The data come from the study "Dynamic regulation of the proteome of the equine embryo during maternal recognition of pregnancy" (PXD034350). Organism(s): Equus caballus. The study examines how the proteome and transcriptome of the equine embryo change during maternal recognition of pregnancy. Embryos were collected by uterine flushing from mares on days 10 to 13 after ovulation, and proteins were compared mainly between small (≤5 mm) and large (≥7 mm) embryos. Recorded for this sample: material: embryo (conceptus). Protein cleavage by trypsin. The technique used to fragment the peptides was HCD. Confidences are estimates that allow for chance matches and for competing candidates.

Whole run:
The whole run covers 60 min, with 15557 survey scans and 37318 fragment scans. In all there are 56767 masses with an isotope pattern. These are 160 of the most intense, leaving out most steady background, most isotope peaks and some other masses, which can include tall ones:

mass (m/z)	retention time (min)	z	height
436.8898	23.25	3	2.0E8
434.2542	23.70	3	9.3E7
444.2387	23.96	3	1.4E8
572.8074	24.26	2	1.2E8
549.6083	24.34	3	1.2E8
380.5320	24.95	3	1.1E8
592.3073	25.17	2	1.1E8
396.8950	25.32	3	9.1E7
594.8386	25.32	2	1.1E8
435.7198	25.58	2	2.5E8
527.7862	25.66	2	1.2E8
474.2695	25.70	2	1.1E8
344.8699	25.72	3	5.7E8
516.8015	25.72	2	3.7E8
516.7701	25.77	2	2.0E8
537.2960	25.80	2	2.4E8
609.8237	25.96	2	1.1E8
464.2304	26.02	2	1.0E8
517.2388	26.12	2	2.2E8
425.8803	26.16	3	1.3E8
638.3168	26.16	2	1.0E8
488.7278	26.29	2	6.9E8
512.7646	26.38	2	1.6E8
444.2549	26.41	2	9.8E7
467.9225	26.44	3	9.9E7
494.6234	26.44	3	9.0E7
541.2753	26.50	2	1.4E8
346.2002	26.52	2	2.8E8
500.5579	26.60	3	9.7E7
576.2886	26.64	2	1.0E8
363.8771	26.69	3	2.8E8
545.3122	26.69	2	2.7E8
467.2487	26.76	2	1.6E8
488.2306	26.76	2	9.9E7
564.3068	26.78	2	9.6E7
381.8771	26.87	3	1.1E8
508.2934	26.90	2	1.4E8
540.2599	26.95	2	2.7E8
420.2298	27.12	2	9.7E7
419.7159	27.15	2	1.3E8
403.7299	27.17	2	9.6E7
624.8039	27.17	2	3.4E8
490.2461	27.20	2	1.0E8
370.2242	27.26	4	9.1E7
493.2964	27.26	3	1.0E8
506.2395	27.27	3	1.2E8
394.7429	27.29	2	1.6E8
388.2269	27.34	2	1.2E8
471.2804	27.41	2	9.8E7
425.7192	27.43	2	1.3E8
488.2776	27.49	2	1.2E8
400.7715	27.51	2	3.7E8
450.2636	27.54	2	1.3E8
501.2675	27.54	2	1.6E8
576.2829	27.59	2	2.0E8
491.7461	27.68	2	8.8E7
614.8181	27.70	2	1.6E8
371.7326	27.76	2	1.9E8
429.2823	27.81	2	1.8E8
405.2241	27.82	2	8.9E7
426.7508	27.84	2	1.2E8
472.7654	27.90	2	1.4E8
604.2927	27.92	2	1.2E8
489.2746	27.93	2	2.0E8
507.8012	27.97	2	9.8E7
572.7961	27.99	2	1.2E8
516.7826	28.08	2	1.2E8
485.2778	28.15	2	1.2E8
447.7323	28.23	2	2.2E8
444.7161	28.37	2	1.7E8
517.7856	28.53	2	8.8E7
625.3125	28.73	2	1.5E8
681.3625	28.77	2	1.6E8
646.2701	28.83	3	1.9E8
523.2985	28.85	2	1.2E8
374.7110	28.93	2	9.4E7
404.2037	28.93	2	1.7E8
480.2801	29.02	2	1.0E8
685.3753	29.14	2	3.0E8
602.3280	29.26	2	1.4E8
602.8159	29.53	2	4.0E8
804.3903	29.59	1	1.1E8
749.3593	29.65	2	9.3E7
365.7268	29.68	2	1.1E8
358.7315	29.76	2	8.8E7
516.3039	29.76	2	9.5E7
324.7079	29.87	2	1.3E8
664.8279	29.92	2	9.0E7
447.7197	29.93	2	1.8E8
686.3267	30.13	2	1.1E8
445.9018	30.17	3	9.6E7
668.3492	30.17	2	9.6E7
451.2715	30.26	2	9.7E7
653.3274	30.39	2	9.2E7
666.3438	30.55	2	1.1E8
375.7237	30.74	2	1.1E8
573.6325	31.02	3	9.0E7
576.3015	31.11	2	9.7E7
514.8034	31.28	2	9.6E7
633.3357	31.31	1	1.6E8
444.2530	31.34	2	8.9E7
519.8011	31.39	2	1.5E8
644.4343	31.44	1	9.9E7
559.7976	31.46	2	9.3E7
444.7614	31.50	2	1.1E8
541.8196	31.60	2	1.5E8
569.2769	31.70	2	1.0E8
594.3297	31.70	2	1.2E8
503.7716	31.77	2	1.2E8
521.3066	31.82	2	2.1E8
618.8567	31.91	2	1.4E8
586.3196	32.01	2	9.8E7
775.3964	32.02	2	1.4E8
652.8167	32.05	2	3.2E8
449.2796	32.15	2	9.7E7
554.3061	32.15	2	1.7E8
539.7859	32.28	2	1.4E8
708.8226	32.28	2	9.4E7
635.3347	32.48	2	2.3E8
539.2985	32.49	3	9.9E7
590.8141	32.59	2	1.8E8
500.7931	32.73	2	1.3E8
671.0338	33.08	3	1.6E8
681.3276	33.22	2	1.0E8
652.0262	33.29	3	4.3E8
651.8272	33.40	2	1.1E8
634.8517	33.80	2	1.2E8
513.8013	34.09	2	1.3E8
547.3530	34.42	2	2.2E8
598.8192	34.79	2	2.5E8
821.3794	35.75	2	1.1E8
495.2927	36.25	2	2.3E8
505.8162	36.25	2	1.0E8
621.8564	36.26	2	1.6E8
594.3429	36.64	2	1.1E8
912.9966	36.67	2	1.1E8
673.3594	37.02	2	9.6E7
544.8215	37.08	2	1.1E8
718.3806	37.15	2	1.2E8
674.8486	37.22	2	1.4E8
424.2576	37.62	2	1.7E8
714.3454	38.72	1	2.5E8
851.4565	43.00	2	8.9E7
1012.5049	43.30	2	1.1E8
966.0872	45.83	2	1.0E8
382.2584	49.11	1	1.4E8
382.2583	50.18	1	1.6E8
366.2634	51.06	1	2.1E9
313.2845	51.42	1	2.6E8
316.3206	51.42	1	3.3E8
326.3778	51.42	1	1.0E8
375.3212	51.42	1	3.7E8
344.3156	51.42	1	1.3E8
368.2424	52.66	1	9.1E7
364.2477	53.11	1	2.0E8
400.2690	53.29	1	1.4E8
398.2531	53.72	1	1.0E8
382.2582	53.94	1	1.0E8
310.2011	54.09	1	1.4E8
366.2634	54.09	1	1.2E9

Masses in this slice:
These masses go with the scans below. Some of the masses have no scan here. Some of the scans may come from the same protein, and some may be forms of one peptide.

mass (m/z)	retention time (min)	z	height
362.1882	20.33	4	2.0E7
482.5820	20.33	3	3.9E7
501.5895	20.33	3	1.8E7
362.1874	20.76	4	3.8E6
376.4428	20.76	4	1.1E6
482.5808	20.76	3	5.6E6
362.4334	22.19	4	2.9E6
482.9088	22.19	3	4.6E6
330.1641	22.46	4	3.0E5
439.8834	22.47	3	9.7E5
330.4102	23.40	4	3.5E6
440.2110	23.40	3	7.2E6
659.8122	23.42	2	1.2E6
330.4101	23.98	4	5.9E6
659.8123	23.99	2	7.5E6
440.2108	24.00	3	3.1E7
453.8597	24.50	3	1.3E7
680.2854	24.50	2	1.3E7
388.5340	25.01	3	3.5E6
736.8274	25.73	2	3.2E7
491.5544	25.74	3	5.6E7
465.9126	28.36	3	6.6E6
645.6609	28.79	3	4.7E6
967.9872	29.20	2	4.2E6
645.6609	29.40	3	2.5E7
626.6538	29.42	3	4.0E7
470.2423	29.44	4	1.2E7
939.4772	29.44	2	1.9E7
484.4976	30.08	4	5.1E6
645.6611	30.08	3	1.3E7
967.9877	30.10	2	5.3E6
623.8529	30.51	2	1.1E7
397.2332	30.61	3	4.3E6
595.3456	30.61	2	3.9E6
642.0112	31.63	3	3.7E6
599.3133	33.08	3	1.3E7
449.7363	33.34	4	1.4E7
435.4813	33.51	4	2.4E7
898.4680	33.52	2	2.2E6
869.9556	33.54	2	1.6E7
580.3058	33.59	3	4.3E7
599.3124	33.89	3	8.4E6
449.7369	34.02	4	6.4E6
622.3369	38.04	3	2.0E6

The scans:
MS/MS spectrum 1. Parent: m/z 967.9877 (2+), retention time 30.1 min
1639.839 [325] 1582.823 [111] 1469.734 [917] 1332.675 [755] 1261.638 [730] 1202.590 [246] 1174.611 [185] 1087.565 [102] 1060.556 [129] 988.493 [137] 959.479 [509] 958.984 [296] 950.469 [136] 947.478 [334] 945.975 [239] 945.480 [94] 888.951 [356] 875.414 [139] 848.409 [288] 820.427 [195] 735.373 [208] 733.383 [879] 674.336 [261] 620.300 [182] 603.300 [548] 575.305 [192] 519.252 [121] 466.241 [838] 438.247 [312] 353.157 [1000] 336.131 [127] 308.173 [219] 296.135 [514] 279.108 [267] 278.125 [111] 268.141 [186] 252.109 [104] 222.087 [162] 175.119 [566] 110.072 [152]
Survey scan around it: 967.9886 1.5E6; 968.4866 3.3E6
Identified fragments: b3 = 353.16, y13 = 1469.73, y6 = 733.38, b4 = 466.24, y12 = 1332.68, y11 = 1261.64, y1 = 175.12, b5 = 603.30, b2 = 296.14, precursor-NH3²⁺ = 959.48, y16²⁺ = 888.95, y8 = 947.48, y15 = 1639.84, a4 = 438.25, precursor-H2O²⁺ = 958.98, y7 = 848.41, b6 = 674.34, b11 = 1202.59, internal HGI = 308.17, y13²⁺ = 735.37, y15²⁺ = 820.43, a5 = 575.31, a2 = 268.14, y10 = 1174.61, y5 = 620.30, H immonium = 110.07, b8 = 875.41, b9 = 988.49, y9 = 1060.56, y4 = 519.25, y14 = 1582.82, b2-H2O = 278.13, b10 = 1087.57
Leading candidate: [Carbamidomethyl]-THGIHASNIVDLTQTDR 0.85; or other 0.15

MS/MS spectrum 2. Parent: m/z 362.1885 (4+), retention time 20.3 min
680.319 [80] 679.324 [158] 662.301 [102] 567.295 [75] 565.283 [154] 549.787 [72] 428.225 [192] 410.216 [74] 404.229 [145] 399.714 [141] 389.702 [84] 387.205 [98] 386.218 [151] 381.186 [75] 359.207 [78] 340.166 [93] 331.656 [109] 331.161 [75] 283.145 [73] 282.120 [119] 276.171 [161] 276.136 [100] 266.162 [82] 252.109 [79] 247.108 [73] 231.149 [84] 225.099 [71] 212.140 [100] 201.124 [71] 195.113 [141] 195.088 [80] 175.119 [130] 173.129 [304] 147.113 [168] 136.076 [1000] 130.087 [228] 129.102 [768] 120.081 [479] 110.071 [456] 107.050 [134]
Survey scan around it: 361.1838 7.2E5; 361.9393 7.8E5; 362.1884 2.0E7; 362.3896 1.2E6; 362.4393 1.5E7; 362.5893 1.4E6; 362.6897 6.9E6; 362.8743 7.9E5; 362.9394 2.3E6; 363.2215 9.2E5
Identified fragments: Y immonium = 136.08, y1-H2O = 129.10, F immonium = 120.08, H immonium = 110.07, internal TV-CO = 173.13, y1-NH3 = 130.09, y4 = 428.23, y1 = 147.11, b2 = 276.17, y6 = 679.32, y5 = 565.28, b3-H2O = 386.22, b3 = 404.23, internal HSG = 282.12, y6-NH3²⁺ = 331.66, y6-NH3 = 662.30, internal FQ = 276.14, b3-NH3 = 387.21, y6²⁺ = 340.17, y7²⁺ = 389.70, y2-H2O = 266.16, internal GH = 195.09, internal NH = 252.11, b4 = 567.30, y6-H2O²⁺ = 331.16, y7-NH3²⁺ = 381.19, y4-H2O = 410.22, y5²⁺ = 283.15, internal HS = 225.10, internal TV = 201.12
Leading candidate: KFQYTVNHSGHK 0.99

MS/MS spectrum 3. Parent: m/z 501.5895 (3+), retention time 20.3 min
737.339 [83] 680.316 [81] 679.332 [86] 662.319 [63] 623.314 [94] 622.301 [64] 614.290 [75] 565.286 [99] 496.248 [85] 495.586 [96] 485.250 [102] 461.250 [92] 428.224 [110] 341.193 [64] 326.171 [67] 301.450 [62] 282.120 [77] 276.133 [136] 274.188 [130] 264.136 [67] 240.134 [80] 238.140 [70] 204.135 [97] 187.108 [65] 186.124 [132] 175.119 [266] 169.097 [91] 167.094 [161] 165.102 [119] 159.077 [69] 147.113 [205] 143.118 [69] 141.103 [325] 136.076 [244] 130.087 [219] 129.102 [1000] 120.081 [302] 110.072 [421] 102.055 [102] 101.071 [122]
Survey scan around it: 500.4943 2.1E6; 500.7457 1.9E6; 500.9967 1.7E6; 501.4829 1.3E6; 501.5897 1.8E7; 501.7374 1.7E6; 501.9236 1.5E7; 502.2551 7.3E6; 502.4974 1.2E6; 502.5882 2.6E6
Identified fragments: nothing assigned
Leading candidate: no peptide assigned

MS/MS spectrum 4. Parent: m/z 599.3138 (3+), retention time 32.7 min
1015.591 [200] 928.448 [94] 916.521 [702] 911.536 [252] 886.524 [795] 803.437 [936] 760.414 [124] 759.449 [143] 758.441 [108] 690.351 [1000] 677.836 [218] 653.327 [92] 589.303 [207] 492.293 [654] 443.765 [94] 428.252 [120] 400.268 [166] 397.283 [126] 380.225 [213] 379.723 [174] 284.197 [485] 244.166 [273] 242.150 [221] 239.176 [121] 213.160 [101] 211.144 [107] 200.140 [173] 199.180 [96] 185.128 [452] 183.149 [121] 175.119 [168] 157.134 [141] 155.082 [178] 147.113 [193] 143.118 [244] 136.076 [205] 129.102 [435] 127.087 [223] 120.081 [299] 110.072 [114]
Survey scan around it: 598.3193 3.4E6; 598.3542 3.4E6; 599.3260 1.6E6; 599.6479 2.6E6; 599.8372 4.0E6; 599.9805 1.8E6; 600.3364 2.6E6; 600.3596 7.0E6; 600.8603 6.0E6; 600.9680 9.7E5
Identified fragments: F immonium = 120.08, b2 = 242.15, y10²⁺ = 677.84, y1 = 175.12, H immonium = 110.07, y6 = 928.45, y4 = 653.33
Leading candidate: IQVTPESLQFH[Carbamidomethyl]FHR 0.20; or IQVTPESLQFHFH[Carbamidomethyl]R 0.20; or other 0.60

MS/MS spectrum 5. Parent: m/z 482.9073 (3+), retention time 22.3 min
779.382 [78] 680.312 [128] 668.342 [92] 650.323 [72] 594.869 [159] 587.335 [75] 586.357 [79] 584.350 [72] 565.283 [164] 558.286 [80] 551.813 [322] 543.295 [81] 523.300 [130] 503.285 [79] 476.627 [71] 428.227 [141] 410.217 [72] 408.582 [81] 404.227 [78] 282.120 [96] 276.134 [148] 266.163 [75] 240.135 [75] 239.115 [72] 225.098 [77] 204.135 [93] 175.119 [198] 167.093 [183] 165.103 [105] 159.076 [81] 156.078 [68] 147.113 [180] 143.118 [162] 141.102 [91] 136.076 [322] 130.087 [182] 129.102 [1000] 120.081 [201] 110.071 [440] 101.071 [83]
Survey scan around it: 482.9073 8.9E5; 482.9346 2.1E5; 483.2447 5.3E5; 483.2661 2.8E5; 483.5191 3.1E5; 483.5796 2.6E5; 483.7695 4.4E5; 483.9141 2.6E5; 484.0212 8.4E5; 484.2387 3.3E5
Compared with scan 2, the neutral mass is about 0.98 Da heavier. The peaks in common include scan 2's b3, y1, y4 and y5. Shifted by that mass: scan 2's y6 to 680.31.
Identified fragments: y1-H2O = 129.10, H immonium = 110.07, Y immonium = 136.08, F immonium = 120.08, y1-NH3 = 130.09, y1 = 147.11, y5 = 565.28, y4 = 428.23, y6 = 680.31, internal HSG = 282.12, b5 = 668.34, Q immonium = 101.07, b3 = 404.23, y7 = 779.38, y2-H2O = 266.16, b5-H2O = 650.32, y4-H2O = 410.22
Leading candidate: KFQYTVN[Deamidated]HSGHK 0.99

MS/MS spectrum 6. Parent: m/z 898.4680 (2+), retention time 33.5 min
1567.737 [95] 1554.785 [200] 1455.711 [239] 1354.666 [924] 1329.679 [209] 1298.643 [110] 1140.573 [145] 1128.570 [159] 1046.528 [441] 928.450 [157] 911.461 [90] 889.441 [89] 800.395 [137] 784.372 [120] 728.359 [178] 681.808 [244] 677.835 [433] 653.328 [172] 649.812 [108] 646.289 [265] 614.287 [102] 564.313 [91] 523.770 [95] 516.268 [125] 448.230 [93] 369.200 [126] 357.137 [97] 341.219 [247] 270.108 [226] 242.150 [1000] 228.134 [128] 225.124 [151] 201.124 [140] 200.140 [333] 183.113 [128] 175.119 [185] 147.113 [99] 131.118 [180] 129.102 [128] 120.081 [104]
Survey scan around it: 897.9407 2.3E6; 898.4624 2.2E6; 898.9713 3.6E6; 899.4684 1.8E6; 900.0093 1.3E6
Identified fragments: b2 = 242.15, y10 = 1354.67, y10²⁺ = 677.84, internal QV-CO = 200.14, b3 = 341.22, y11 = 1455.71, y12 = 1554.79, y1 = 175.12, y11²⁺ = 728.36, y4 = 653.33, y8 = 1128.57, y6 = 928.45, b2-NH3 = 225.12, internal VT = 201.12, y5 = 800.40, internal VT-H2O = 183.11, internal QV = 228.13, y2 = 369.20, y3 = 516.27, F immonium = 120.08
Leading candidate: IQVTPESLQFHFH[Carbamidomethyl]R 0.90

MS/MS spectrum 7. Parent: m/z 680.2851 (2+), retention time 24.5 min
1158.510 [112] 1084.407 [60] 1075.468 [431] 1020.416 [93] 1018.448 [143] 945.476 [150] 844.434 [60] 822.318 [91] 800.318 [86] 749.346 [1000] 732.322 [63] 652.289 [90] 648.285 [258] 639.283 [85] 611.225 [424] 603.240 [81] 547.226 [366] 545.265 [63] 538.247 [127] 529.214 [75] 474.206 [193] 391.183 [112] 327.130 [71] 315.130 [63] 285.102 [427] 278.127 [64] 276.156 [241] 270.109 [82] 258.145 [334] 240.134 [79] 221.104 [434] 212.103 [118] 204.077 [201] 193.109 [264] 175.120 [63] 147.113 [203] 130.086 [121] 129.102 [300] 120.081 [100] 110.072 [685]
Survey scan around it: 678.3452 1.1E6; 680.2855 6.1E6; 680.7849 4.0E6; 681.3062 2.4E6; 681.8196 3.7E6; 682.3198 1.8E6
Identified fragments: y6 = 749.35, H immonium = 110.07, b2-CH4SO = 221.10, y10 = 1075.47, b2 = 285.10, b6 = 611.23, b6-CH4SO = 547.23, y2-H2O = 258.15, y1-H2O = 129.10, precursor-CH4SO²⁺ = 648.29, y2 = 276.16, y1 = 147.11, y9 = 1018.45, y4 = 538.25, y1-NH3 = 130.09, internal PN = 212.10, y3 = 391.18, y11-CH4SO = 1158.51, F immonium = 120.08, b10-CH4SO = 1020.42, b8 = 822.32, y5 = 652.29, internal PGD = 270.11, y11-NH3²⁺ = 603.24, internal DPN = 327.13, b3-CH4SO = 278.13, y6-NH3 = 732.32, b10 = 1084.41
Leading candidate: HM[Oxidation]GPGDPNFDEK 0.99

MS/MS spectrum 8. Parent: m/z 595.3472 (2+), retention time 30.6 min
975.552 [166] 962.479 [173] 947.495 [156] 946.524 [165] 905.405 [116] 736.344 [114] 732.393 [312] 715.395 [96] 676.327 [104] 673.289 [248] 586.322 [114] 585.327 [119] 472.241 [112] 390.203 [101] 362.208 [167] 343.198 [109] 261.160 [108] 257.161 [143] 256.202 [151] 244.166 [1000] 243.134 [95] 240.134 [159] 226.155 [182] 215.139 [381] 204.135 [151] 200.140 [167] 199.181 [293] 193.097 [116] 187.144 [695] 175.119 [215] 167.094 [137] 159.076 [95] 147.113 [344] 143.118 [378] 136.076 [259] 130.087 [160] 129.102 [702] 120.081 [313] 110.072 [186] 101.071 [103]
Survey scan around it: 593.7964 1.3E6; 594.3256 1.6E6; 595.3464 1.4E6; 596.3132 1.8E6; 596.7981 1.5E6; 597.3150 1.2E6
Identified fragments: y2 = 244.17, y1-H2O = 129.10, a2 = 187.14, b2 = 215.14, y1 = 147.11, F immonium = 120.08, y2-H2O = 226.16, b3 = 362.21, y8 = 975.55, b8 = 946.52, y1-NH3 = 130.09, b5-H2O = 586.32, internal EKVD = 472.24, internal KVD = 343.20, internal IF = 261.16, internal FLE = 390.20, y6 = 715.40, internal LE = 243.13
Leading candidate: TIFLEKVDPK 0.99

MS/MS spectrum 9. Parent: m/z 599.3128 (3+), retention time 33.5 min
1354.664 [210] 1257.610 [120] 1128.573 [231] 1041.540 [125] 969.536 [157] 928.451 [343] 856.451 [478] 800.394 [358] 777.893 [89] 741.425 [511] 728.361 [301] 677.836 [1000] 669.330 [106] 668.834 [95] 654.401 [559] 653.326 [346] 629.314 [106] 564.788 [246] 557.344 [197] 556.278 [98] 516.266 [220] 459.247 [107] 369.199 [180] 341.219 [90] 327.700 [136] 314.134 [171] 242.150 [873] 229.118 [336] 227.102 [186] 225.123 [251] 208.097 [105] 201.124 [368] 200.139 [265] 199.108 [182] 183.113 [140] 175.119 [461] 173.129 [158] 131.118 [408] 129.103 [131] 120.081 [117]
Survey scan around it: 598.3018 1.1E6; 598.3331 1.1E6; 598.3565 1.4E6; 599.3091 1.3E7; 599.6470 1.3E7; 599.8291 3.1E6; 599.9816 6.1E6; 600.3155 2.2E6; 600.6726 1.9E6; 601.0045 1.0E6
The same neutral mass as scan 6, at another charge and at about the same time. Recurring here: scan 6's y3, y4, y5, y6, y8, y10, y10²⁺ and y11²⁺.
Identified fragments: y10²⁺ = 677.84, b2 = 242.15, y1 = 175.12, internal VT = 201.12, y5 = 800.39, y4 = 653.33, y6 = 928.45, y11²⁺ = 728.36, b2-NH3 = 225.12, y8²⁺ = 564.79, y8 = 1128.57, y3 = 516.27, y10 = 1354.66, internal PE = 227.10, internal TP = 199.11, y2 = 369.20, internal PES = 314.13, internal VT-CO = 173.13, internal VT-H2O = 183.11, y7 = 1041.54, y9 = 1257.61, F immonium = 120.08, y10-H2O²⁺+i = 669.33, y9²⁺ = 629.31, y8-NH3²⁺ = 556.28, y10-H2O²⁺ = 668.83, b3 = 341.22, y12²⁺ = 777.89
Leading candidate: IQVTPESLQFHFH[Carbamidomethyl]R 0.75; or other 0.25

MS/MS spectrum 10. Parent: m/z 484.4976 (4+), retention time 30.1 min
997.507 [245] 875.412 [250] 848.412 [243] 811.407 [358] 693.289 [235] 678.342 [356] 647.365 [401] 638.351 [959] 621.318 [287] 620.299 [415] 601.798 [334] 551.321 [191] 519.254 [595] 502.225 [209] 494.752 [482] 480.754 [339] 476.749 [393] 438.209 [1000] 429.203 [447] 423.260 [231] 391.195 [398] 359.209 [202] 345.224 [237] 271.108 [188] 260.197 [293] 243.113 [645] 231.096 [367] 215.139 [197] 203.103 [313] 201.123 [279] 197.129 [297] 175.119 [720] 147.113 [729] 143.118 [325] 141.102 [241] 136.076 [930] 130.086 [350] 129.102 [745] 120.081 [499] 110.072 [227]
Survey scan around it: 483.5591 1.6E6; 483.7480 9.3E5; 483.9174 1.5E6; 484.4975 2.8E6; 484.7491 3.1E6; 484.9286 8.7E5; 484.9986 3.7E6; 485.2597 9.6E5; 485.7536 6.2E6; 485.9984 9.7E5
Identified fragments: b8²⁺ = 438.21, y1 = 175.12, y4 = 519.25, b9²⁺ = 494.75, b8-H2O²⁺ = 429.20, y5 = 620.30, y3 = 391.20, b11²⁺ = 601.80, b8 = 875.41, y7 = 848.41, H immonium = 110.07, y4-NH3 = 502.23
Leading candidate: [Carbamidomethyl]-THGIHASNIVDLTQTDR 0.35; or THGIH[Carbamidomethyl]ASNIVDLTQTDR 0.20; or TH[Carbamidomethyl]GIHASNIVDLTQTDR 0.15; or other 0.30

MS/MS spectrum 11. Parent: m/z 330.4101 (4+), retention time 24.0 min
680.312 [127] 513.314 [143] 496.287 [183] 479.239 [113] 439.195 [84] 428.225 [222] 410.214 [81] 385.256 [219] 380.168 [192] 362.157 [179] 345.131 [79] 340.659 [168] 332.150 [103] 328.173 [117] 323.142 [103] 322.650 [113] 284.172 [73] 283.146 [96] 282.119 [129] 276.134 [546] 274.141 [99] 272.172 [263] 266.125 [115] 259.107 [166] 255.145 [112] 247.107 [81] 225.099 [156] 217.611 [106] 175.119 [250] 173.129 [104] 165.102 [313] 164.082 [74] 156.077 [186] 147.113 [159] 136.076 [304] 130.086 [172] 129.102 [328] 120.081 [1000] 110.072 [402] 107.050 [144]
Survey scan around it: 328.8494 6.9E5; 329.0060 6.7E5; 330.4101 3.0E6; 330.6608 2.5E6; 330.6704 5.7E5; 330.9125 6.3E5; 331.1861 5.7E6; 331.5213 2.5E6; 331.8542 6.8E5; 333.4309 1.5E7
Against scan 5, the neutral mass is about 128.09 Da lighter. Shared peaks include that scan's y1, y4 and y6. Moved by the same mass: scan 5's b3 to 276.13 (b2 here).
Identified fragments: F immonium = 120.08, b2 = 276.13, H immonium = 110.07, y1-H2O = 129.10, Y immonium = 136.08, y4 = 428.23, y1-NH3 = 130.09, y6²⁺ = 340.66, b2-NH3 = 259.11, y1 = 147.11, internal HS = 225.10, internal HSG = 282.12, y6 = 680.31, y6-NH3²⁺ = 332.15, y5-H2O²⁺ = 274.14, y5²⁺ = 283.15, b3 = 439.20, y4-H2O = 410.21, y2 = 284.17
Leading candidate: FQYTVN[Deamidated]HSGHK 0.99

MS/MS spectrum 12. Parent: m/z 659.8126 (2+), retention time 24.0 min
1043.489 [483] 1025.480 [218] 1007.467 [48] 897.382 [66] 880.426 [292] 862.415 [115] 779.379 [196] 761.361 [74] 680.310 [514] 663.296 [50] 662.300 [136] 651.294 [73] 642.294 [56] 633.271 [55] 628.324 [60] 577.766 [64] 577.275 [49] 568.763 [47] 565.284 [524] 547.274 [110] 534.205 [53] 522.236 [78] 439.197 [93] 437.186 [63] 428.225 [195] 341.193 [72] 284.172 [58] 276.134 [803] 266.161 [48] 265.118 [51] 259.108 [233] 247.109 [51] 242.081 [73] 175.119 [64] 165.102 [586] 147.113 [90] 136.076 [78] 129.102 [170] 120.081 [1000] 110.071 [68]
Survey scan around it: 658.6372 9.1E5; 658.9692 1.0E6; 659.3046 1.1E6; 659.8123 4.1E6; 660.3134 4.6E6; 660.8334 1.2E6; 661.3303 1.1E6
Same neutral mass as scan 11, at another charge and at about the same time. The peaks in common include that scan's b2, b3, y1, y2, y4 and y6.
Identified fragments: F immonium = 120.08, b2 = 276.13, y5 = 565.28, y6 = 680.31, y9 = 1043.49, y8 = 880.43, b2-NH3 = 259.11, y9-H2O = 1025.48, y7 = 779.38, y4 = 428.23, y1-H2O = 129.10, y6-H2O = 662.30, y8-H2O = 862.42, y5-H2O = 547.27, b3 = 439.20, y1 = 147.11, Y immonium = 136.08, b4-H2O = 522.24, y7-H2O = 761.36, precursor-NH3²⁺ = 651.29, y3 = 341.19, H immonium = 110.07, y10-NH3²⁺ = 577.77, y2 = 284.17, internal YT-H2O = 247.11, internal YT = 265.12, y10-H2O²⁺ = 577.28, y2-H2O = 266.16
Leading candidate: FQYTVN[Deamidated]HSGHK 0.99

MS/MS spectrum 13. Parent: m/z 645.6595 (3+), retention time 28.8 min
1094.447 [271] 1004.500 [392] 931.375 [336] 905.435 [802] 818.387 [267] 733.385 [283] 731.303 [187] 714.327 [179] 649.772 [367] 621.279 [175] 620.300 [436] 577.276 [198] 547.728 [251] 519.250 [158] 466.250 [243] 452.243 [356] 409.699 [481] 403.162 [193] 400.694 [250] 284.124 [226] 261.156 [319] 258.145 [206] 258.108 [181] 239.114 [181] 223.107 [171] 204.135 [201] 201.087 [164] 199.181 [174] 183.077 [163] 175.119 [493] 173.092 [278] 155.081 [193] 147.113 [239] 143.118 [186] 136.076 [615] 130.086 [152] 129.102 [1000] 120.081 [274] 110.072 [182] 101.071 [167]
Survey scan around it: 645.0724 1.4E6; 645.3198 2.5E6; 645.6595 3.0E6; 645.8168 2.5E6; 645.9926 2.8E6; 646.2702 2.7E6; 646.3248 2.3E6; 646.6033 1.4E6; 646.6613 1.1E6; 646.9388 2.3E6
Same neutral mass as scan 1, at another charge. A modification may sit on another residue here, which would move the fragments between the two sites. The peaks in common include that scan's y1, y4, y5 and y6.
Identified fragments: y7 = 905.44, y1 = 175.12, b8²⁺ = 409.70, y5 = 620.30, y8 = 1004.50, y6 = 733.39, b8 = 818.39, b8-H2O²⁺ = 400.69, H immonium = 110.07, b2 = 239.11, Q immonium = 101.07, y4 = 519.25
Leading candidate: THGIHASNIVD[Carbamidomethyl]LTQTDR 0.90

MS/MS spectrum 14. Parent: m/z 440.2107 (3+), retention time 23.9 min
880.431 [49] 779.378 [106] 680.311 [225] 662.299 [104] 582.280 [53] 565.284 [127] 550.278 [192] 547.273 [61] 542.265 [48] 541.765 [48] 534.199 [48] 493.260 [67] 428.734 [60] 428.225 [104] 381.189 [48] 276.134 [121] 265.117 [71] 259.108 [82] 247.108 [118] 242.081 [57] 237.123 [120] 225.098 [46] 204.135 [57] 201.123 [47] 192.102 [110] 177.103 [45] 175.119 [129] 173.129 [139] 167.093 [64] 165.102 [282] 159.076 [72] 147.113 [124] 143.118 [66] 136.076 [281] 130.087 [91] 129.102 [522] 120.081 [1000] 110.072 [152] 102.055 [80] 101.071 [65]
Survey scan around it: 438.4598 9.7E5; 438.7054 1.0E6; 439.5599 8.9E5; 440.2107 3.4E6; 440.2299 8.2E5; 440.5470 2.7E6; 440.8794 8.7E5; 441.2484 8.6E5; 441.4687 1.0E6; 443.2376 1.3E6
The same neutral mass as scan 12, in a different charge state and at about the same time. Shared peaks include scan 12's b2, y1, y4, y5, y6, y7 and y8.
Identified fragments: F immonium = 120.08, y1-H2O = 129.10, Y immonium = 136.08, y6 = 680.31, H immonium = 110.07, internal TV-CO = 173.13, y5 = 565.28, y1 = 147.11, b2 = 276.13, internal YT-CO = 237.12, internal YT-H2O = 247.11, y7 = 779.38, y6-H2O = 662.30, y4 = 428.23, y1-NH3 = 130.09, b2-NH3 = 259.11, internal YT = 265.12, Q immonium = 101.07, y5-H2O = 547.27, y8 = 880.43, y7-H2O²⁺ = 381.19, internal TV = 201.12, internal HS = 225.10
Leading candidate: FQYTVN[Deamidated]HSGHK 0.99

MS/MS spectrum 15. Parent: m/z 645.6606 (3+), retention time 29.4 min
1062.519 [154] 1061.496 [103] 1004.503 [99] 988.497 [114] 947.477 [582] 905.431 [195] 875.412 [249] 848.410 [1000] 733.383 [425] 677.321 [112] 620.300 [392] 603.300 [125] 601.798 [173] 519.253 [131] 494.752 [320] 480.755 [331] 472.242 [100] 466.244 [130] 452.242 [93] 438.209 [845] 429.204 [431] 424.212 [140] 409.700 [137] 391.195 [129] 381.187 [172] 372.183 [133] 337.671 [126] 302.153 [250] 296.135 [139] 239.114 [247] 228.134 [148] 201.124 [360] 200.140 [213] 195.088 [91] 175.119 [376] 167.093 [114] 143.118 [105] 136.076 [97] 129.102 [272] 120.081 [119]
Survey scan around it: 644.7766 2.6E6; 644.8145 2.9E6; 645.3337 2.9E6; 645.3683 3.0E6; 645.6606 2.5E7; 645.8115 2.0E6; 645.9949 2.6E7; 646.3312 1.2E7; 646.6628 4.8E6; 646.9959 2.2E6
Identified fragments: y7 = 848.41, b8²⁺ = 438.21, y8 = 947.48, b8-H2O²⁺ = 429.20, y6 = 733.38, y5 = 620.30, y1 = 175.12, b9²⁺ = 494.75, b5²⁺ = 302.15, b8 = 875.41, b2 = 239.11, internal NI-CO = 200.14, b11²⁺ = 601.80, b7²⁺ = 381.19, internal NI = 228.13, b3 = 296.14, b7-H2O²⁺ = 372.18, y4 = 519.25, internal IH[Carbamidomethyl]AS = 466.24, y3 = 391.20, b6²⁺ = 337.67, b5 = 603.30, internal HG-CO = 167.09, b9 = 988.50, internal HG = 195.09
Leading candidate: THGIH[Carbamidomethyl]ASNIVDLTQTDR 0.30; or [Carbamidomethyl]-THGIHASNIVDLTQTDR 0.25; or TH[Carbamidomethyl]GIHASNIVDLTQTDR 0.15; or other 0.30

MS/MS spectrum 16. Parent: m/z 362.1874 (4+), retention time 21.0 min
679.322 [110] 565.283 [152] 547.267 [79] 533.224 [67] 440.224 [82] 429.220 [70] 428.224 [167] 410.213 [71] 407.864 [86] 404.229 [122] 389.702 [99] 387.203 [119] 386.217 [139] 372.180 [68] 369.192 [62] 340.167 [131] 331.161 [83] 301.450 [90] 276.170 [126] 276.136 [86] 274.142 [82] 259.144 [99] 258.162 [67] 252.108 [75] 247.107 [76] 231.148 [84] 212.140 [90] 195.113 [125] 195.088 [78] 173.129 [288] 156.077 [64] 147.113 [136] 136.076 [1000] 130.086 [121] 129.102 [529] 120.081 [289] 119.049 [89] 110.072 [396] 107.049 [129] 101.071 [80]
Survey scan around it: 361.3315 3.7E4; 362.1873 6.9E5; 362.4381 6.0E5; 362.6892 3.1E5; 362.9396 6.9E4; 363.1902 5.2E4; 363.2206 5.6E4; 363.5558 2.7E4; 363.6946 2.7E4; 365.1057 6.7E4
Same precursor as scan 2. Shared peaks include that scan's b2, b3, y1, y4, y5, y6, y6²⁺ and y7²⁺.
Identified fragments: Y immonium = 136.08, y1-H2O = 129.10, H immonium = 110.07, F immonium = 120.08, y4 = 428.22, y5 = 565.28, b3-H2O = 386.22, y1 = 147.11, y6²⁺ = 340.17, b2 = 276.17, b3 = 404.23, y1-NH3 = 130.09, b3-NH3 = 387.20, y6 = 679.32, b2-NH3 = 259.14, y7²⁺ = 389.70, internal FQ = 276.14, y6-H2O²⁺ = 331.16, y5-H2O²⁺ = 274.14, y8²⁺ = 440.22, Q immonium = 101.07, y5-H2O = 547.27, internal GH = 195.09, internal NH = 252.11, y4-H2O = 410.21, b2-H2O = 258.16
Leading candidate: KFQYTVNHSGHK 0.99

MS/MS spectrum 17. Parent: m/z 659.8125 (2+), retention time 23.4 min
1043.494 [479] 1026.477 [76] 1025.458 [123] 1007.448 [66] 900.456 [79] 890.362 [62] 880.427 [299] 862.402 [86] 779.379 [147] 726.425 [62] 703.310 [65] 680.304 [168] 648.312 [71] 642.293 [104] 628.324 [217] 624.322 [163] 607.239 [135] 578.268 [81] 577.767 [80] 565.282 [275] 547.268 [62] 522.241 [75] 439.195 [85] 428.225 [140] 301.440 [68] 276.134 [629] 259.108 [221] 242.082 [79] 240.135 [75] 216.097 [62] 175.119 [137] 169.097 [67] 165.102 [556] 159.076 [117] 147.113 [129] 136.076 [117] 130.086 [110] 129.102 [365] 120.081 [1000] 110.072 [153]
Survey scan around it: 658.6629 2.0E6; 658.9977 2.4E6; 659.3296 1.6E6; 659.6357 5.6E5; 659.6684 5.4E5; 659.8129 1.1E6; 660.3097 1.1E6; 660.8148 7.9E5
Same neutral mass as scan 14, at another charge. Shared peaks include scan 14's b2, y1, y4, y5, y6, y7 and y8.
Identified fragments: F immonium = 120.08, b2 = 276.13, y9 = 1043.49, y1-H2O = 129.10, y8 = 880.43, y5 = 565.28, b2-NH3 = 259.11, y6 = 680.30, H immonium = 110.07, y7 = 779.38, y4 = 428.23, y1 = 147.11, Y immonium = 136.08, y1-NH3 = 130.09, b3 = 439.20, y10-NH3²⁺+i = 578.27, y10-NH3²⁺ = 577.77, y9-NH3 = 1026.48, y9²⁺ = 522.24, y5-H2O = 547.27
Leading candidate: FQYTVN[Deamidated]HSGHK 0.99

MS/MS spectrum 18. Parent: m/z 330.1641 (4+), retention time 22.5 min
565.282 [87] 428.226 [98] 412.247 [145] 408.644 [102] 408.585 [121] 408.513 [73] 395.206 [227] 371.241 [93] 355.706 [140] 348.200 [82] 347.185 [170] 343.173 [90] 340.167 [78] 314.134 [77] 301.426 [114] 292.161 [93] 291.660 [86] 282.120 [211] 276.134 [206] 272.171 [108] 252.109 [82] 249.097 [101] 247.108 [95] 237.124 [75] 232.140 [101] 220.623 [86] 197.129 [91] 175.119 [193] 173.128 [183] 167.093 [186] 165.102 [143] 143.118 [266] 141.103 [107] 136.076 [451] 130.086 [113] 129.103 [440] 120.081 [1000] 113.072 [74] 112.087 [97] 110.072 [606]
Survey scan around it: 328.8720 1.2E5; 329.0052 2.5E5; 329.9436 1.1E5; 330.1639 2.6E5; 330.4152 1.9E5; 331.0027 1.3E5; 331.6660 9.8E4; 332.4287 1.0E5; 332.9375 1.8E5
Compared with scan 14, the neutral mass is about 0.98 Da lighter. Recurring here: that scan's b2, y4 and y5.
Identified fragments: F immonium = 120.08, H immonium = 110.07, Y immonium = 136.08, y1-H2O = 129.10, internal HSG = 282.12, b2 = 276.13, y1-NH3 = 130.09, y4 = 428.23, y5 = 565.28, y6²⁺ = 340.17
Leading candidate: FQYTVNHSGHK 0.90

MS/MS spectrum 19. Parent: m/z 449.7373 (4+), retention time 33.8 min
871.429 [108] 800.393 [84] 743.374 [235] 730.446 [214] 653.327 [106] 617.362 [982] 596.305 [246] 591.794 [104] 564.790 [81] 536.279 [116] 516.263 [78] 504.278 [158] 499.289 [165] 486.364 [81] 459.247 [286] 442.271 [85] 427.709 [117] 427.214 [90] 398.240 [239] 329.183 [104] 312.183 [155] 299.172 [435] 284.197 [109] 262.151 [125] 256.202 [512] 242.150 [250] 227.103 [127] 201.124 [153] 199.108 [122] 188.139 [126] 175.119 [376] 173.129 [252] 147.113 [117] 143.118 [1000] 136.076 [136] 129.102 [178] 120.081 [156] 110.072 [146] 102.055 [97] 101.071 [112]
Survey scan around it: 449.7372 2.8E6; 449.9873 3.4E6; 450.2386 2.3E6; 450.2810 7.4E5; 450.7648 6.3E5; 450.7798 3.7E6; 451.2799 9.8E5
Identified fragments: a1 = 143.12, b2 = 299.17, y1 = 175.12, y3 = 459.25, internal VT-CO = 173.13, internal LQ = 242.15, y4 = 596.31, b3 = 398.24, y5 = 743.37, b4 = 499.29, F immonium = 120.08, internal VT = 201.12, H immonium = 110.07, internal PE = 227.10, internal TP = 199.11, y6-NH3²⁺ = 427.71, y8²⁺ = 536.28, Q immonium = 101.07, y6 = 871.43, y9-H2O²⁺ = 591.79, internal QVT = 329.18, E immonium = 102.06
Leading candidate: [Carbamidomethyl]-IQVTPESLQFHFHR 0.70; or other 0.30

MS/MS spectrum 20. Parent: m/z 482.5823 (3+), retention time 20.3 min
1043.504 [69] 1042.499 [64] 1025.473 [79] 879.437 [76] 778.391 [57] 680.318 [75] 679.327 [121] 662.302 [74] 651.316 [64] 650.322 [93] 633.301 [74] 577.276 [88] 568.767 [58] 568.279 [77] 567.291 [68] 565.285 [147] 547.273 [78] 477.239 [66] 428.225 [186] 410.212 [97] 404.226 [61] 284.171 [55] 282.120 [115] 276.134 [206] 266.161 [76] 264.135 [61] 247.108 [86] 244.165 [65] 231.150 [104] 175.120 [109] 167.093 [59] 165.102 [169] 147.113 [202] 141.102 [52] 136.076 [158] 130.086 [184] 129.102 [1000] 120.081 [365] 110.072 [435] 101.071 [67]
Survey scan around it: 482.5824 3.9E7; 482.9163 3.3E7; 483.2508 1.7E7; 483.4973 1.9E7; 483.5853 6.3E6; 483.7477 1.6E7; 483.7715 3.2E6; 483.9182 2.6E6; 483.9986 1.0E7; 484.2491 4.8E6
The same neutral mass as scan 2, at another charge and at about the same time. Shared peaks include scan 2's b3, b4, y1, y4, y5 and y6.
Identified fragments: y1-H2O = 129.10, H immonium = 110.07, F immonium = 120.08, internal FQ = 276.13, y1 = 147.11, y4 = 428.23, y1-NH3 = 130.09, Y immonium = 136.08, y5 = 565.29, y6 = 679.33, internal HSG = 282.12, y4-H2O = 410.21, b11²⁺ = 650.32, y10-NH3²⁺ = 577.28, y9-NH3 = 1025.47, y5-H2O = 547.27, y2-H2O = 266.16, y8 = 879.44, y6-NH3 = 662.30, y9+i = 1043.50, b4 = 567.29, Q immonium = 101.07, y9 = 1042.50, b5-NH3 = 651.32, b3 = 404.23, y7 = 778.39, y2 = 284.17
Leading candidate: KFQYTVNHSGHK 0.99

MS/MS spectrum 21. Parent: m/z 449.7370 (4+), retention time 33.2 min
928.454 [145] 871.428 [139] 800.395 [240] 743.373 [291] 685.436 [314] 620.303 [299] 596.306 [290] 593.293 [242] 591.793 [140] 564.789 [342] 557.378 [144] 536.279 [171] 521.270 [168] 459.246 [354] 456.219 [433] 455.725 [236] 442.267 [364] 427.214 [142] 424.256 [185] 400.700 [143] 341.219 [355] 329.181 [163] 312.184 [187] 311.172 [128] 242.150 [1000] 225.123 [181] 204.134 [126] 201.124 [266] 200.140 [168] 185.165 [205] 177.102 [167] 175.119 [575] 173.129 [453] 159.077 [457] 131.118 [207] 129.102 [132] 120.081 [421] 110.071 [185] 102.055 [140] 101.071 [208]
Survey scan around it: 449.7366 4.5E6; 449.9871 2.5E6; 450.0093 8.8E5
Identified fragments: nothing assigned
Leading candidate: not identified

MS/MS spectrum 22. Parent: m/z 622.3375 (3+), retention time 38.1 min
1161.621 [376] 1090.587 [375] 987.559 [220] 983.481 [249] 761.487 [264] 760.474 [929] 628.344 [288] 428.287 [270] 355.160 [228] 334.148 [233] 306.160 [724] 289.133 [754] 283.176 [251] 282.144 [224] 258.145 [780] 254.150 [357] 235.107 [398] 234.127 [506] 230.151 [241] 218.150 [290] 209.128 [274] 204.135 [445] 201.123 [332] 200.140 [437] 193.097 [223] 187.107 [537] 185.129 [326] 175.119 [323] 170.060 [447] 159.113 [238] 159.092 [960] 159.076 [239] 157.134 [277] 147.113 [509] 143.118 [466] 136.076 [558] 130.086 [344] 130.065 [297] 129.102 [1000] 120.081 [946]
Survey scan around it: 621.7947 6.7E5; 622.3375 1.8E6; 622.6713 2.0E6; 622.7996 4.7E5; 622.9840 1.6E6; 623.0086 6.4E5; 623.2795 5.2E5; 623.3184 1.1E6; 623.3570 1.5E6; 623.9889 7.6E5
Identified fragments: y1-H2O = 129.10, W immonium = 159.09, F immonium = 120.08, y6 = 760.47, internal SVA = 258.15, a2 = 306.16, y1 = 147.11, y2-H2O = 200.14, y10 = 1161.62, y9 = 1090.59, y1-NH3 = 130.09, y2-NH3 = 201.12, y2 = 218.15
Leading candidate: WFSVALASNEPK[Carbamidomethyl]FIAK 0.35; or other 0.65

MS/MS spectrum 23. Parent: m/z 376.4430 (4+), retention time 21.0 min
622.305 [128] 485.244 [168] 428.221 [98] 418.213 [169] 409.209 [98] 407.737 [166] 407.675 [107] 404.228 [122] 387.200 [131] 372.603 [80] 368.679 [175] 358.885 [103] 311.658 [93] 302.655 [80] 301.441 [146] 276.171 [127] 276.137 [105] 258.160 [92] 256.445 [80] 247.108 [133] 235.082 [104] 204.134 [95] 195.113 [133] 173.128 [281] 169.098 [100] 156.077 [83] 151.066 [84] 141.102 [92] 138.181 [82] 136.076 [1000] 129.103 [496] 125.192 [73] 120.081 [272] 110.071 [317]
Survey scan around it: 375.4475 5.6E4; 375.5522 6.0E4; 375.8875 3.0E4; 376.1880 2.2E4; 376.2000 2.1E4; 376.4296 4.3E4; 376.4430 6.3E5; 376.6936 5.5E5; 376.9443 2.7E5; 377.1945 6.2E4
Identified fragments: Y immonium = 136.08, y1-H2O = 129.10, H immonium = 110.07, F immonium = 120.08, y6²⁺ = 368.68, y7²⁺ = 418.21, y4 = 485.24, b3-NH3 = 387.20, y5 = 622.31, b2 = 276.17, b3 = 404.23, internal FQ = 276.14, y7-H2O²⁺ = 409.21, y5²⁺ = 311.66, b2-H2O = 258.16, y5-H2O²⁺ = 302.66
Leading candidate: KFQYTVNHSGH[Carbamidomethyl]K 0.45; or KFQYTVNH[Carbamidomethyl]SGHK 0.20; or KFQYTVNHSGHK[Carbamidomethyl] 0.05; or other 0.30

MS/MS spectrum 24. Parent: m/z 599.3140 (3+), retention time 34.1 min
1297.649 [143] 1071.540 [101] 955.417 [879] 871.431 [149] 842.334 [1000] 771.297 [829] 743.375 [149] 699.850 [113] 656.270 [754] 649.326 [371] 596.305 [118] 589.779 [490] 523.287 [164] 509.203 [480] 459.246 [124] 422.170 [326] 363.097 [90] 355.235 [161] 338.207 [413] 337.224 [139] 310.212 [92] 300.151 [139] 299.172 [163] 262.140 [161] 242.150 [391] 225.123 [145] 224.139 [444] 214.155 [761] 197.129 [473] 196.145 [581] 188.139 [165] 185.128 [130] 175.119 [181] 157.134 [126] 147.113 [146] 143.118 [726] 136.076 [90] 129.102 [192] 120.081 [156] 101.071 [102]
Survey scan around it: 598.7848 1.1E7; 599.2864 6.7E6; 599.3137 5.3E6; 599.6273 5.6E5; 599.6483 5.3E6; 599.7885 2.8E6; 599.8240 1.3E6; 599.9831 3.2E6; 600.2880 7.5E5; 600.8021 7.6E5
Identified fragments: nothing assigned
Leading candidate: unidentified

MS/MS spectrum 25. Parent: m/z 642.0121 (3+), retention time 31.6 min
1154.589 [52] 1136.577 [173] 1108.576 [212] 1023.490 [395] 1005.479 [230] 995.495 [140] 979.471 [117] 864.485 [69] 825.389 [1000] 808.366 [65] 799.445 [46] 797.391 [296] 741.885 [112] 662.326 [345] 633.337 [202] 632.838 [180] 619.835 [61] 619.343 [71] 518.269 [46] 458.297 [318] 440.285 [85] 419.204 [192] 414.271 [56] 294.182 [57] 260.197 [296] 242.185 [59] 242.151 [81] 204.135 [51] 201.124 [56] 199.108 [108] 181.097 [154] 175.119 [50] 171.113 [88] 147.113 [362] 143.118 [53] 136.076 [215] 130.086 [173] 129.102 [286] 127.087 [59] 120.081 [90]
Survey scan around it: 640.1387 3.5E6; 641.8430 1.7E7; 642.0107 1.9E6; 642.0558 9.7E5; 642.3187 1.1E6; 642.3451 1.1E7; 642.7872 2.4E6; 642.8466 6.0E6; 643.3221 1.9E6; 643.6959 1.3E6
Identified fragments: y1 = 147.11, y2 = 260.20, y1-H2O = 129.10, y1-NH3 = 130.09, y11-H2O = 1136.58, y15²⁺ = 741.89, F immonium = 120.08, y2-H2O = 242.19, y11 = 1154.59, y3²⁺ = 204.14, y10-H2O²⁺ = 518.27
Leading candidate: RALTSSPGTGESGKSTFIK 0.35; or IQVTPESLQFH[Carbamidomethyl]FHRK 0.15; or IQVTPESLQFHFH[Carbamidomethyl]RK 0.15; or IQVTPE[Carbamidomethyl]SLQFHFHRK 0.05; or other 0.30

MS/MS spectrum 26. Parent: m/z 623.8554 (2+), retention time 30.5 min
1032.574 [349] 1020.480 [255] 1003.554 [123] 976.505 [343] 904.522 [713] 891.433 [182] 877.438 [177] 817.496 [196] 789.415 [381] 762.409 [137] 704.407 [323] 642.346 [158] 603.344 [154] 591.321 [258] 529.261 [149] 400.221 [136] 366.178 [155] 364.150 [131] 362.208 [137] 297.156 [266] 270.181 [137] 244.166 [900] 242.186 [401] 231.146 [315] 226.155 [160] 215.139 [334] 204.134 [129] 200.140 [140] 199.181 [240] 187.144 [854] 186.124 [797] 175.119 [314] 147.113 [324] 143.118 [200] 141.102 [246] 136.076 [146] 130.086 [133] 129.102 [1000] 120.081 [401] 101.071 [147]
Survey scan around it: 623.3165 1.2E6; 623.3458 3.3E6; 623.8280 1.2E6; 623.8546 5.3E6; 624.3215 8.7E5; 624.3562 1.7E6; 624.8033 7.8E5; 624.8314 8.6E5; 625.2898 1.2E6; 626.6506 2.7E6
Identified fragments: y1-H2O = 129.10, y2 = 244.17, a2 = 187.14, F immonium = 120.08, y8 = 1032.57, b2 = 215.14, y1 = 147.11, y2-H2O = 226.16, internal EKVD[Carbamidomethyl] = 529.26, b3 = 362.21, internal KVD[Carbamidomethyl] = 400.22, y1-NH3 = 130.09, b8 = 1003.55
Leading candidate: TIFLEKVD[Carbamidomethyl]PK 0.15; or TIFLE[Carbamidomethyl]KVDPK 0.15; or TIFLEK[Carbamidomethyl]VDPK 0.05; or other 0.65

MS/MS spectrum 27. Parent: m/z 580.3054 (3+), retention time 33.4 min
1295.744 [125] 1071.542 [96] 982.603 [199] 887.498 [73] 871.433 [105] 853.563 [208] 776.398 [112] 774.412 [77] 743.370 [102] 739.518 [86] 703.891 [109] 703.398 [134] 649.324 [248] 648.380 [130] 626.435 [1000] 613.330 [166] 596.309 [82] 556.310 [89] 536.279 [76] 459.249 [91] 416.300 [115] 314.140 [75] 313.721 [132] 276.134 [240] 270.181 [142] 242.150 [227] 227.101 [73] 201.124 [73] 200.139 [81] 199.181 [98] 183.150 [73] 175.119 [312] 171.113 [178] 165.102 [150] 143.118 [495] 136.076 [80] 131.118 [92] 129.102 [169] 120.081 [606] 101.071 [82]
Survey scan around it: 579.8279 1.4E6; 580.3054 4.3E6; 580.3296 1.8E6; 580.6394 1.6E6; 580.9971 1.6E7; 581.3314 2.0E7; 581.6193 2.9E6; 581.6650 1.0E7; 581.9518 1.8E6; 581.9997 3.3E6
Against scan 6, this peptide measures about 57.03 Da lighter. The peaks in common include scan 6's b2 and y1. Moved by the same mass: that scan's y3 to 459.25, y4 to 596.31, y5 to 743.37, y6 to 871.43, y8 to 1071.54.
Identified fragments: F immonium = 120.08, y1 = 175.12, y10²⁺ = 649.32, b2 = 242.15, y6 = 871.43, y5 = 743.37, y8 = 1071.54, y3 = 459.25, y4 = 596.31, Q immonium = 101.07, y8²⁺ = 536.28
Leading candidate: IQVTPESLQFHFHR 0.99
Looks chimeric with: AVFQANQENIPILKR [z=3] - b2 = 171.11, y3 = 416.30, y5 = 626.44, y6 = 739.52, y7 = 853.56, y8 = 982.60, y11 = 1295.74

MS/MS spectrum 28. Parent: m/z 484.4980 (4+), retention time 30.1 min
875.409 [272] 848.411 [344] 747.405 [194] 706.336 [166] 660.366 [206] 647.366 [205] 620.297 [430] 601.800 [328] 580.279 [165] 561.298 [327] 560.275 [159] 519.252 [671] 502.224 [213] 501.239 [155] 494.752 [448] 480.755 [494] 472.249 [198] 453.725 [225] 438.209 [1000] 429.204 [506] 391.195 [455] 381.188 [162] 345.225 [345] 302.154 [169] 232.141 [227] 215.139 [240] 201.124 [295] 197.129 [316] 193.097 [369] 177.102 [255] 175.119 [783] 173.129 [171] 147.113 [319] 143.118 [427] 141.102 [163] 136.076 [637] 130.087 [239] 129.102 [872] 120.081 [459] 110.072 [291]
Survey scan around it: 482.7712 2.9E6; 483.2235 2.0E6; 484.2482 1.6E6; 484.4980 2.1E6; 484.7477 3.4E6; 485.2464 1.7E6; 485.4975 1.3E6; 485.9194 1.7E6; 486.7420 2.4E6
Identified fragments: b8²⁺ = 438.21, y1 = 175.12, y4 = 519.25, b8-H2O²⁺ = 429.20, y3 = 391.20, b9²⁺ = 494.75, y5 = 620.30, y7 = 848.41, b11²⁺ = 601.80, internal LT-H2O = 197.13, H immonium = 110.07, b8 = 875.41, internal LT = 215.14, y4-NH3 = 502.22, b5²⁺ = 302.15, b7²⁺ = 381.19, y4-H2O = 501.24
Leading candidate: [Carbamidomethyl]-THGIHASNIVDLTQTDR 0.35; or THGIH[Carbamidomethyl]ASNIVDLTQTDR 0.20; or TH[Carbamidomethyl]GIHASNIVDLTQTDR 0.15; or other 0.30

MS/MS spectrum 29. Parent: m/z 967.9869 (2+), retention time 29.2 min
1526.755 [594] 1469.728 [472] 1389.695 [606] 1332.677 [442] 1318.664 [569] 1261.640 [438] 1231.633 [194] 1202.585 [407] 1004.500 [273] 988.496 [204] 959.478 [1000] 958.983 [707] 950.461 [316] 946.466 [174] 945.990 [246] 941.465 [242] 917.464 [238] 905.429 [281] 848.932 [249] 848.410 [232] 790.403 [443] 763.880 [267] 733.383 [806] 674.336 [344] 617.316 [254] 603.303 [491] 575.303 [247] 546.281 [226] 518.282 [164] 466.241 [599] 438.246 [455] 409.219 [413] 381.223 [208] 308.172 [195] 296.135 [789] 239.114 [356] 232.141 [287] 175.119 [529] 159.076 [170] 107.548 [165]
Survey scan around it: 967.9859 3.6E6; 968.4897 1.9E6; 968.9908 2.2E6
The same precursor as scan 1. A modification may sit on another residue here, which would move the fragments between the two sites. Shared peaks include that scan's b11, y1 and y6.
Identified fragments: precursor-NH3²⁺ = 959.48, y6 = 733.38, b3 = 296.14, precursor-H2O²⁺ = 958.98, y12 = 1389.70, b9²⁺ = 466.24, y13 = 1526.76, y11 = 1318.66, y1 = 175.12, b4 = 409.22, b11 = 1202.59, b2 = 239.11, y7 = 905.43, y8 = 1004.50, y13²⁺ = 763.88, b6 = 617.32, y15²⁺ = 848.93, y16²⁺ = 917.46, b5 = 546.28, a4 = 381.22, internal HGI = 308.17, y10 = 1231.63, internal AS = 159.08, a5 = 518.28
Leading candidate: THGIHASNIVD[Carbamidomethyl]LTQTDR 0.65; or THGIHASNIVDLTQTD[Carbamidomethyl]R 0.05; or other 0.30

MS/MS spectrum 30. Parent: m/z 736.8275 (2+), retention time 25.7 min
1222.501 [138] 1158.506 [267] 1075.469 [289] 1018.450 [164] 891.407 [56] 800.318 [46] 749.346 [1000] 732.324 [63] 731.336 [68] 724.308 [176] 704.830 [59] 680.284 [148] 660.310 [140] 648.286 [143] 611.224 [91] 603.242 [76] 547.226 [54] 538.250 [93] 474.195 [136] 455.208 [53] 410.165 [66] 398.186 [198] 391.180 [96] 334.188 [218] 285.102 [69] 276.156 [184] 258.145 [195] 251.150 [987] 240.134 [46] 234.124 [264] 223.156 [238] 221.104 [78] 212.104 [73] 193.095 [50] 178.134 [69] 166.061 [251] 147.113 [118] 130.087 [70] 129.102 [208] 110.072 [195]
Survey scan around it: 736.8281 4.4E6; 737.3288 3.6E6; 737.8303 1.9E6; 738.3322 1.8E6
Compared with scan 7, this peptide measures about 113.08 Da heavier. Recurring here: that scan's y1, y2, y3, y4, y6, y9 and y10. Shifted by that mass: that scan's b2 to 398.19 (b3 here), b6 to 724.31 (b7 here).
Identified fragments: y6 = 749.35, b2 = 251.15, y10 = 1075.47, y11-CH4SO = 1158.51, a2 = 223.16, b3-CH4SO = 334.19, y1-H2O = 129.10, b3 = 398.19, H immonium = 110.07, y2-H2O = 258.15, y2 = 276.16, b7 = 724.31, y9 = 1018.45, y12²⁺ = 680.28, y12-CH4SO²⁺ = 648.29, b7-CH4SO = 660.31, y11 = 1222.50, internal DPNF = 474.20, y1 = 147.11, y3 = 391.18, y4 = 538.25, y11-NH3²⁺ = 603.24, internal PN = 212.10, y1-NH3 = 130.09, internal HM[Oxidation] = 285.10, y6-H2O = 731.34, y6-NH3 = 732.32, precursor-CH4SO²⁺ = 704.83, b4 = 455.21
Leading candidate: LHM[Oxidation]GPGDPNFDEK 0.99

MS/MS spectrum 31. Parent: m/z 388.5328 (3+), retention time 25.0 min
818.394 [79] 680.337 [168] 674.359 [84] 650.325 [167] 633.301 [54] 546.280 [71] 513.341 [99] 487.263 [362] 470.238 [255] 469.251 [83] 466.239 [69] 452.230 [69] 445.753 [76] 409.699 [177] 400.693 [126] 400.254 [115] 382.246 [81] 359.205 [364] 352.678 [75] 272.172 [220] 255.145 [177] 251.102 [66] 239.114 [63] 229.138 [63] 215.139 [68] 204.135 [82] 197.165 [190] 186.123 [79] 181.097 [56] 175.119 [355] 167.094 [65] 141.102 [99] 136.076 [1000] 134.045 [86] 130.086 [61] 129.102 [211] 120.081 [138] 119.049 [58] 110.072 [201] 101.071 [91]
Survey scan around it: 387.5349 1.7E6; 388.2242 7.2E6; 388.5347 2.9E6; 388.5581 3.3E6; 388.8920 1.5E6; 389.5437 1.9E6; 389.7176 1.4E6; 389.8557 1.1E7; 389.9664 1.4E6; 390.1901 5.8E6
Compared with scan 13, this peptide measures about 771.38 Da lighter. Shared peaks include scan 13's b2, b8 and b8²⁺.
Identified fragments: H immonium = 110.07, b8²⁺ = 409.70, b8-H2O²⁺ = 400.69, y1 = 134.05, b8 = 818.39, b7²⁺ = 352.68, b5 = 546.28, b9²⁺ = 466.24, b2 = 239.11
Leading candidate: THGIHASNIVD 0.99

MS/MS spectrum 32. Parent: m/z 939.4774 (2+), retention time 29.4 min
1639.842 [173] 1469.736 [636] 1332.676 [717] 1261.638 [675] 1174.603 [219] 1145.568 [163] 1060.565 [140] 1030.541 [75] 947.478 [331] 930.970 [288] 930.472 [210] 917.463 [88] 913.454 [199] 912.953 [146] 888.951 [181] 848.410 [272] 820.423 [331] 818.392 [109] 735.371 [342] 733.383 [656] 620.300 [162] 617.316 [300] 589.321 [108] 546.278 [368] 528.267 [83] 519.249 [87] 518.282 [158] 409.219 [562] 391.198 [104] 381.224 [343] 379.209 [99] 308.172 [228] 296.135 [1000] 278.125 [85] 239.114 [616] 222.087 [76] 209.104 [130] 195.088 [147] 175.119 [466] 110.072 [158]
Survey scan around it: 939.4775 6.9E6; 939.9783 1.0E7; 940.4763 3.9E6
Compared with scan 13, this peptide measures about 57.02 Da lighter. Recurring here: that scan's b2, b8, y1, y4, y5 and y6. Moved by the same mass: that scan's y7 to 848.41, y8 to 947.48.
Identified fragments: b3 = 296.14, y12 = 1332.68, y11 = 1261.64, y6 = 733.38, y13 = 1469.74, b2 = 239.11, b4 = 409.22, y1 = 175.12, b5 = 546.28, a4 = 381.22, y13²⁺ = 735.37, y8 = 947.48, y15²⁺ = 820.42, b6 = 617.32, precursor-NH3²⁺ = 930.97, y7 = 848.41, internal HGI = 308.17, y10 = 1174.60, precursor-H2O²⁺ = 930.47, y16²⁺ = 888.95, y15 = 1639.84, b11 = 1145.57, y5 = 620.30, a5 = 518.28, H immonium = 110.07, internal HG = 195.09, y9 = 1060.57, internal HA = 209.10, b8 = 818.39, a6 = 589.32, internal GIHA = 379.21, y4 = 519.25, b3-H2O = 278.13, b5-H2O = 528.27, b10 = 1030.54
Leading candidate: THGIHASNIVDLTQTDR 0.99

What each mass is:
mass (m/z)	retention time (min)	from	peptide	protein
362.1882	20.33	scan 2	KFQYTVNHSGHK	Uterocalin (Q28388)
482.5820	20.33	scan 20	KFQYTVNHSGHK	Uterocalin (Q28388)
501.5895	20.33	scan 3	no label	-
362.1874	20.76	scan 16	KFQYTVNHSGHK	Uterocalin (Q28388)
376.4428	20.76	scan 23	KFQYTVNHSGH[Carbamidomethyl]K (only a guess)	Uterocalin (Q28388), if the peptide is right
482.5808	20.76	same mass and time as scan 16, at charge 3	KFQYTVNHSGHK	Uterocalin (Q28388)
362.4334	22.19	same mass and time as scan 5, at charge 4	KFQYTVN[Deamidated]HSGHK	Uterocalin (Q28388)
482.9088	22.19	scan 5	KFQYTVN[Deamidated]HSGHK	Uterocalin (Q28388)
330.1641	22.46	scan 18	FQYTVNHSGHK	Uterocalin (Q28388)
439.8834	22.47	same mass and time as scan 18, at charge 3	FQYTVNHSGHK	Uterocalin (Q28388)
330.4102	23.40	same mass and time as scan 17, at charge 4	FQYTVN[Deamidated]HSGHK	Uterocalin (Q28388)
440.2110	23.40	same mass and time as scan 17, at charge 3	FQYTVN[Deamidated]HSGHK	Uterocalin (Q28388)
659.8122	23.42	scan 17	FQYTVN[Deamidated]HSGHK	Uterocalin (Q28388)
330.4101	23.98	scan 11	FQYTVN[Deamidated]HSGHK	Uterocalin (Q28388)
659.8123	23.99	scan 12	FQYTVN[Deamidated]HSGHK	Uterocalin (Q28388)
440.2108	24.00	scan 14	FQYTVN[Deamidated]HSGHK	Uterocalin (Q28388)
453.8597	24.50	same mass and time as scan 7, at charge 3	HM[Oxidation]GPGDPNFDEK	Uterocalin (Q28388)
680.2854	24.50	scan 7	HM[Oxidation]GPGDPNFDEK	Uterocalin (Q28388)
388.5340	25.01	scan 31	THGIHASNIVD	a variant or close relative of Uterocalin (Q28388)
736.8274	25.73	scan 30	LHM[Oxidation]GPGDPNFDEK	Uterocalin (Q28388)
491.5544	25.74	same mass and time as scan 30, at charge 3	LHM[Oxidation]GPGDPNFDEK	Uterocalin (Q28388)
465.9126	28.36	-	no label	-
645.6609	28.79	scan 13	THGIHASNIVD[Carbamidomethyl]LTQTDR	a variant or close relative of Uterocalin (Q28388)
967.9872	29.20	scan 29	THGIHASNIVD[Carbamidomethyl]LTQTDR (uncertain)	a variant or close relative of Uterocalin (Q28388), if the peptide is right
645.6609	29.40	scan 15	THGIH[Carbamidomethyl]ASNIVDLTQTDR (only a guess)	a variant or close relative of Uterocalin (Q28388), if the peptide is right
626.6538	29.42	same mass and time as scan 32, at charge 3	THGIHASNIVDLTQTDR	a variant or close relative of Uterocalin (Q28388)
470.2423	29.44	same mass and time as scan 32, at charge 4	THGIHASNIVDLTQTDR	a variant or close relative of Uterocalin (Q28388)
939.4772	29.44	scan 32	THGIHASNIVDLTQTDR	a variant or close relative of Uterocalin (Q28388)
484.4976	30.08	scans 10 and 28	[Carbamidomethyl]-THGIHASNIVDLTQTDR (only a guess)	a variant or close relative of Uterocalin (Q28388), if the peptide is right
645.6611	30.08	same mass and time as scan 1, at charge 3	[Carbamidomethyl]-THGIHASNIVDLTQTDR	a variant or close relative of Uterocalin (Q28388)
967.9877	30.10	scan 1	[Carbamidomethyl]-THGIHASNIVDLTQTDR	a variant or close relative of Uterocalin (Q28388)
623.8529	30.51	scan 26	TIFLEKVD[Carbamidomethyl]PK (only a guess)	Uterocalin (Q28388), if the peptide is right
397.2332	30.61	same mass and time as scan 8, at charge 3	TIFLEKVDPK	Uterocalin (Q28388)
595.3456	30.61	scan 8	TIFLEKVDPK	Uterocalin (Q28388)
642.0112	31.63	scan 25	RALTSSPGTGESGKSTFIK (only a guess)	-
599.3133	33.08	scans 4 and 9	IQVTPESLQFHFH[Carbamidomethyl]R (uncertain)	Uterocalin (Q28388), if the peptide is right
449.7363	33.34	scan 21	no label	-
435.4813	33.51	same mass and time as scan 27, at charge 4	IQVTPESLQFHFHR	Uterocalin (Q28388)
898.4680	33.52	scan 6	IQVTPESLQFHFH[Carbamidomethyl]R	Uterocalin (Q28388)
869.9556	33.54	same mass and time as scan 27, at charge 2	IQVTPESLQFHFHR	Uterocalin (Q28388)
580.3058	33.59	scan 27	IQVTPESLQFHFHR	Uterocalin (Q28388)
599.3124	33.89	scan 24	no label	-
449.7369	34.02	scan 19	[Carbamidomethyl]-IQVTPESLQFHFHR (uncertain)	Uterocalin (Q28388), if the peptide is right
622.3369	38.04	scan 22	WFSVALASNEPK[Carbamidomethyl]FIAK (only a guess)	Uterocalin (Q28388), if the peptide is right

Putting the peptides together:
- Scans 1, 2, 5, 6, 7, 8, 11, 12, 13, 14, 16, 17, 18, 20, 27, 30, 31 and 32: 8 peptides of Uterocalin (Q28388) or of its close relatives. Scans 4, 9, 10, 15, 19, 22, 23, 26, 28 and 29 may belong here too.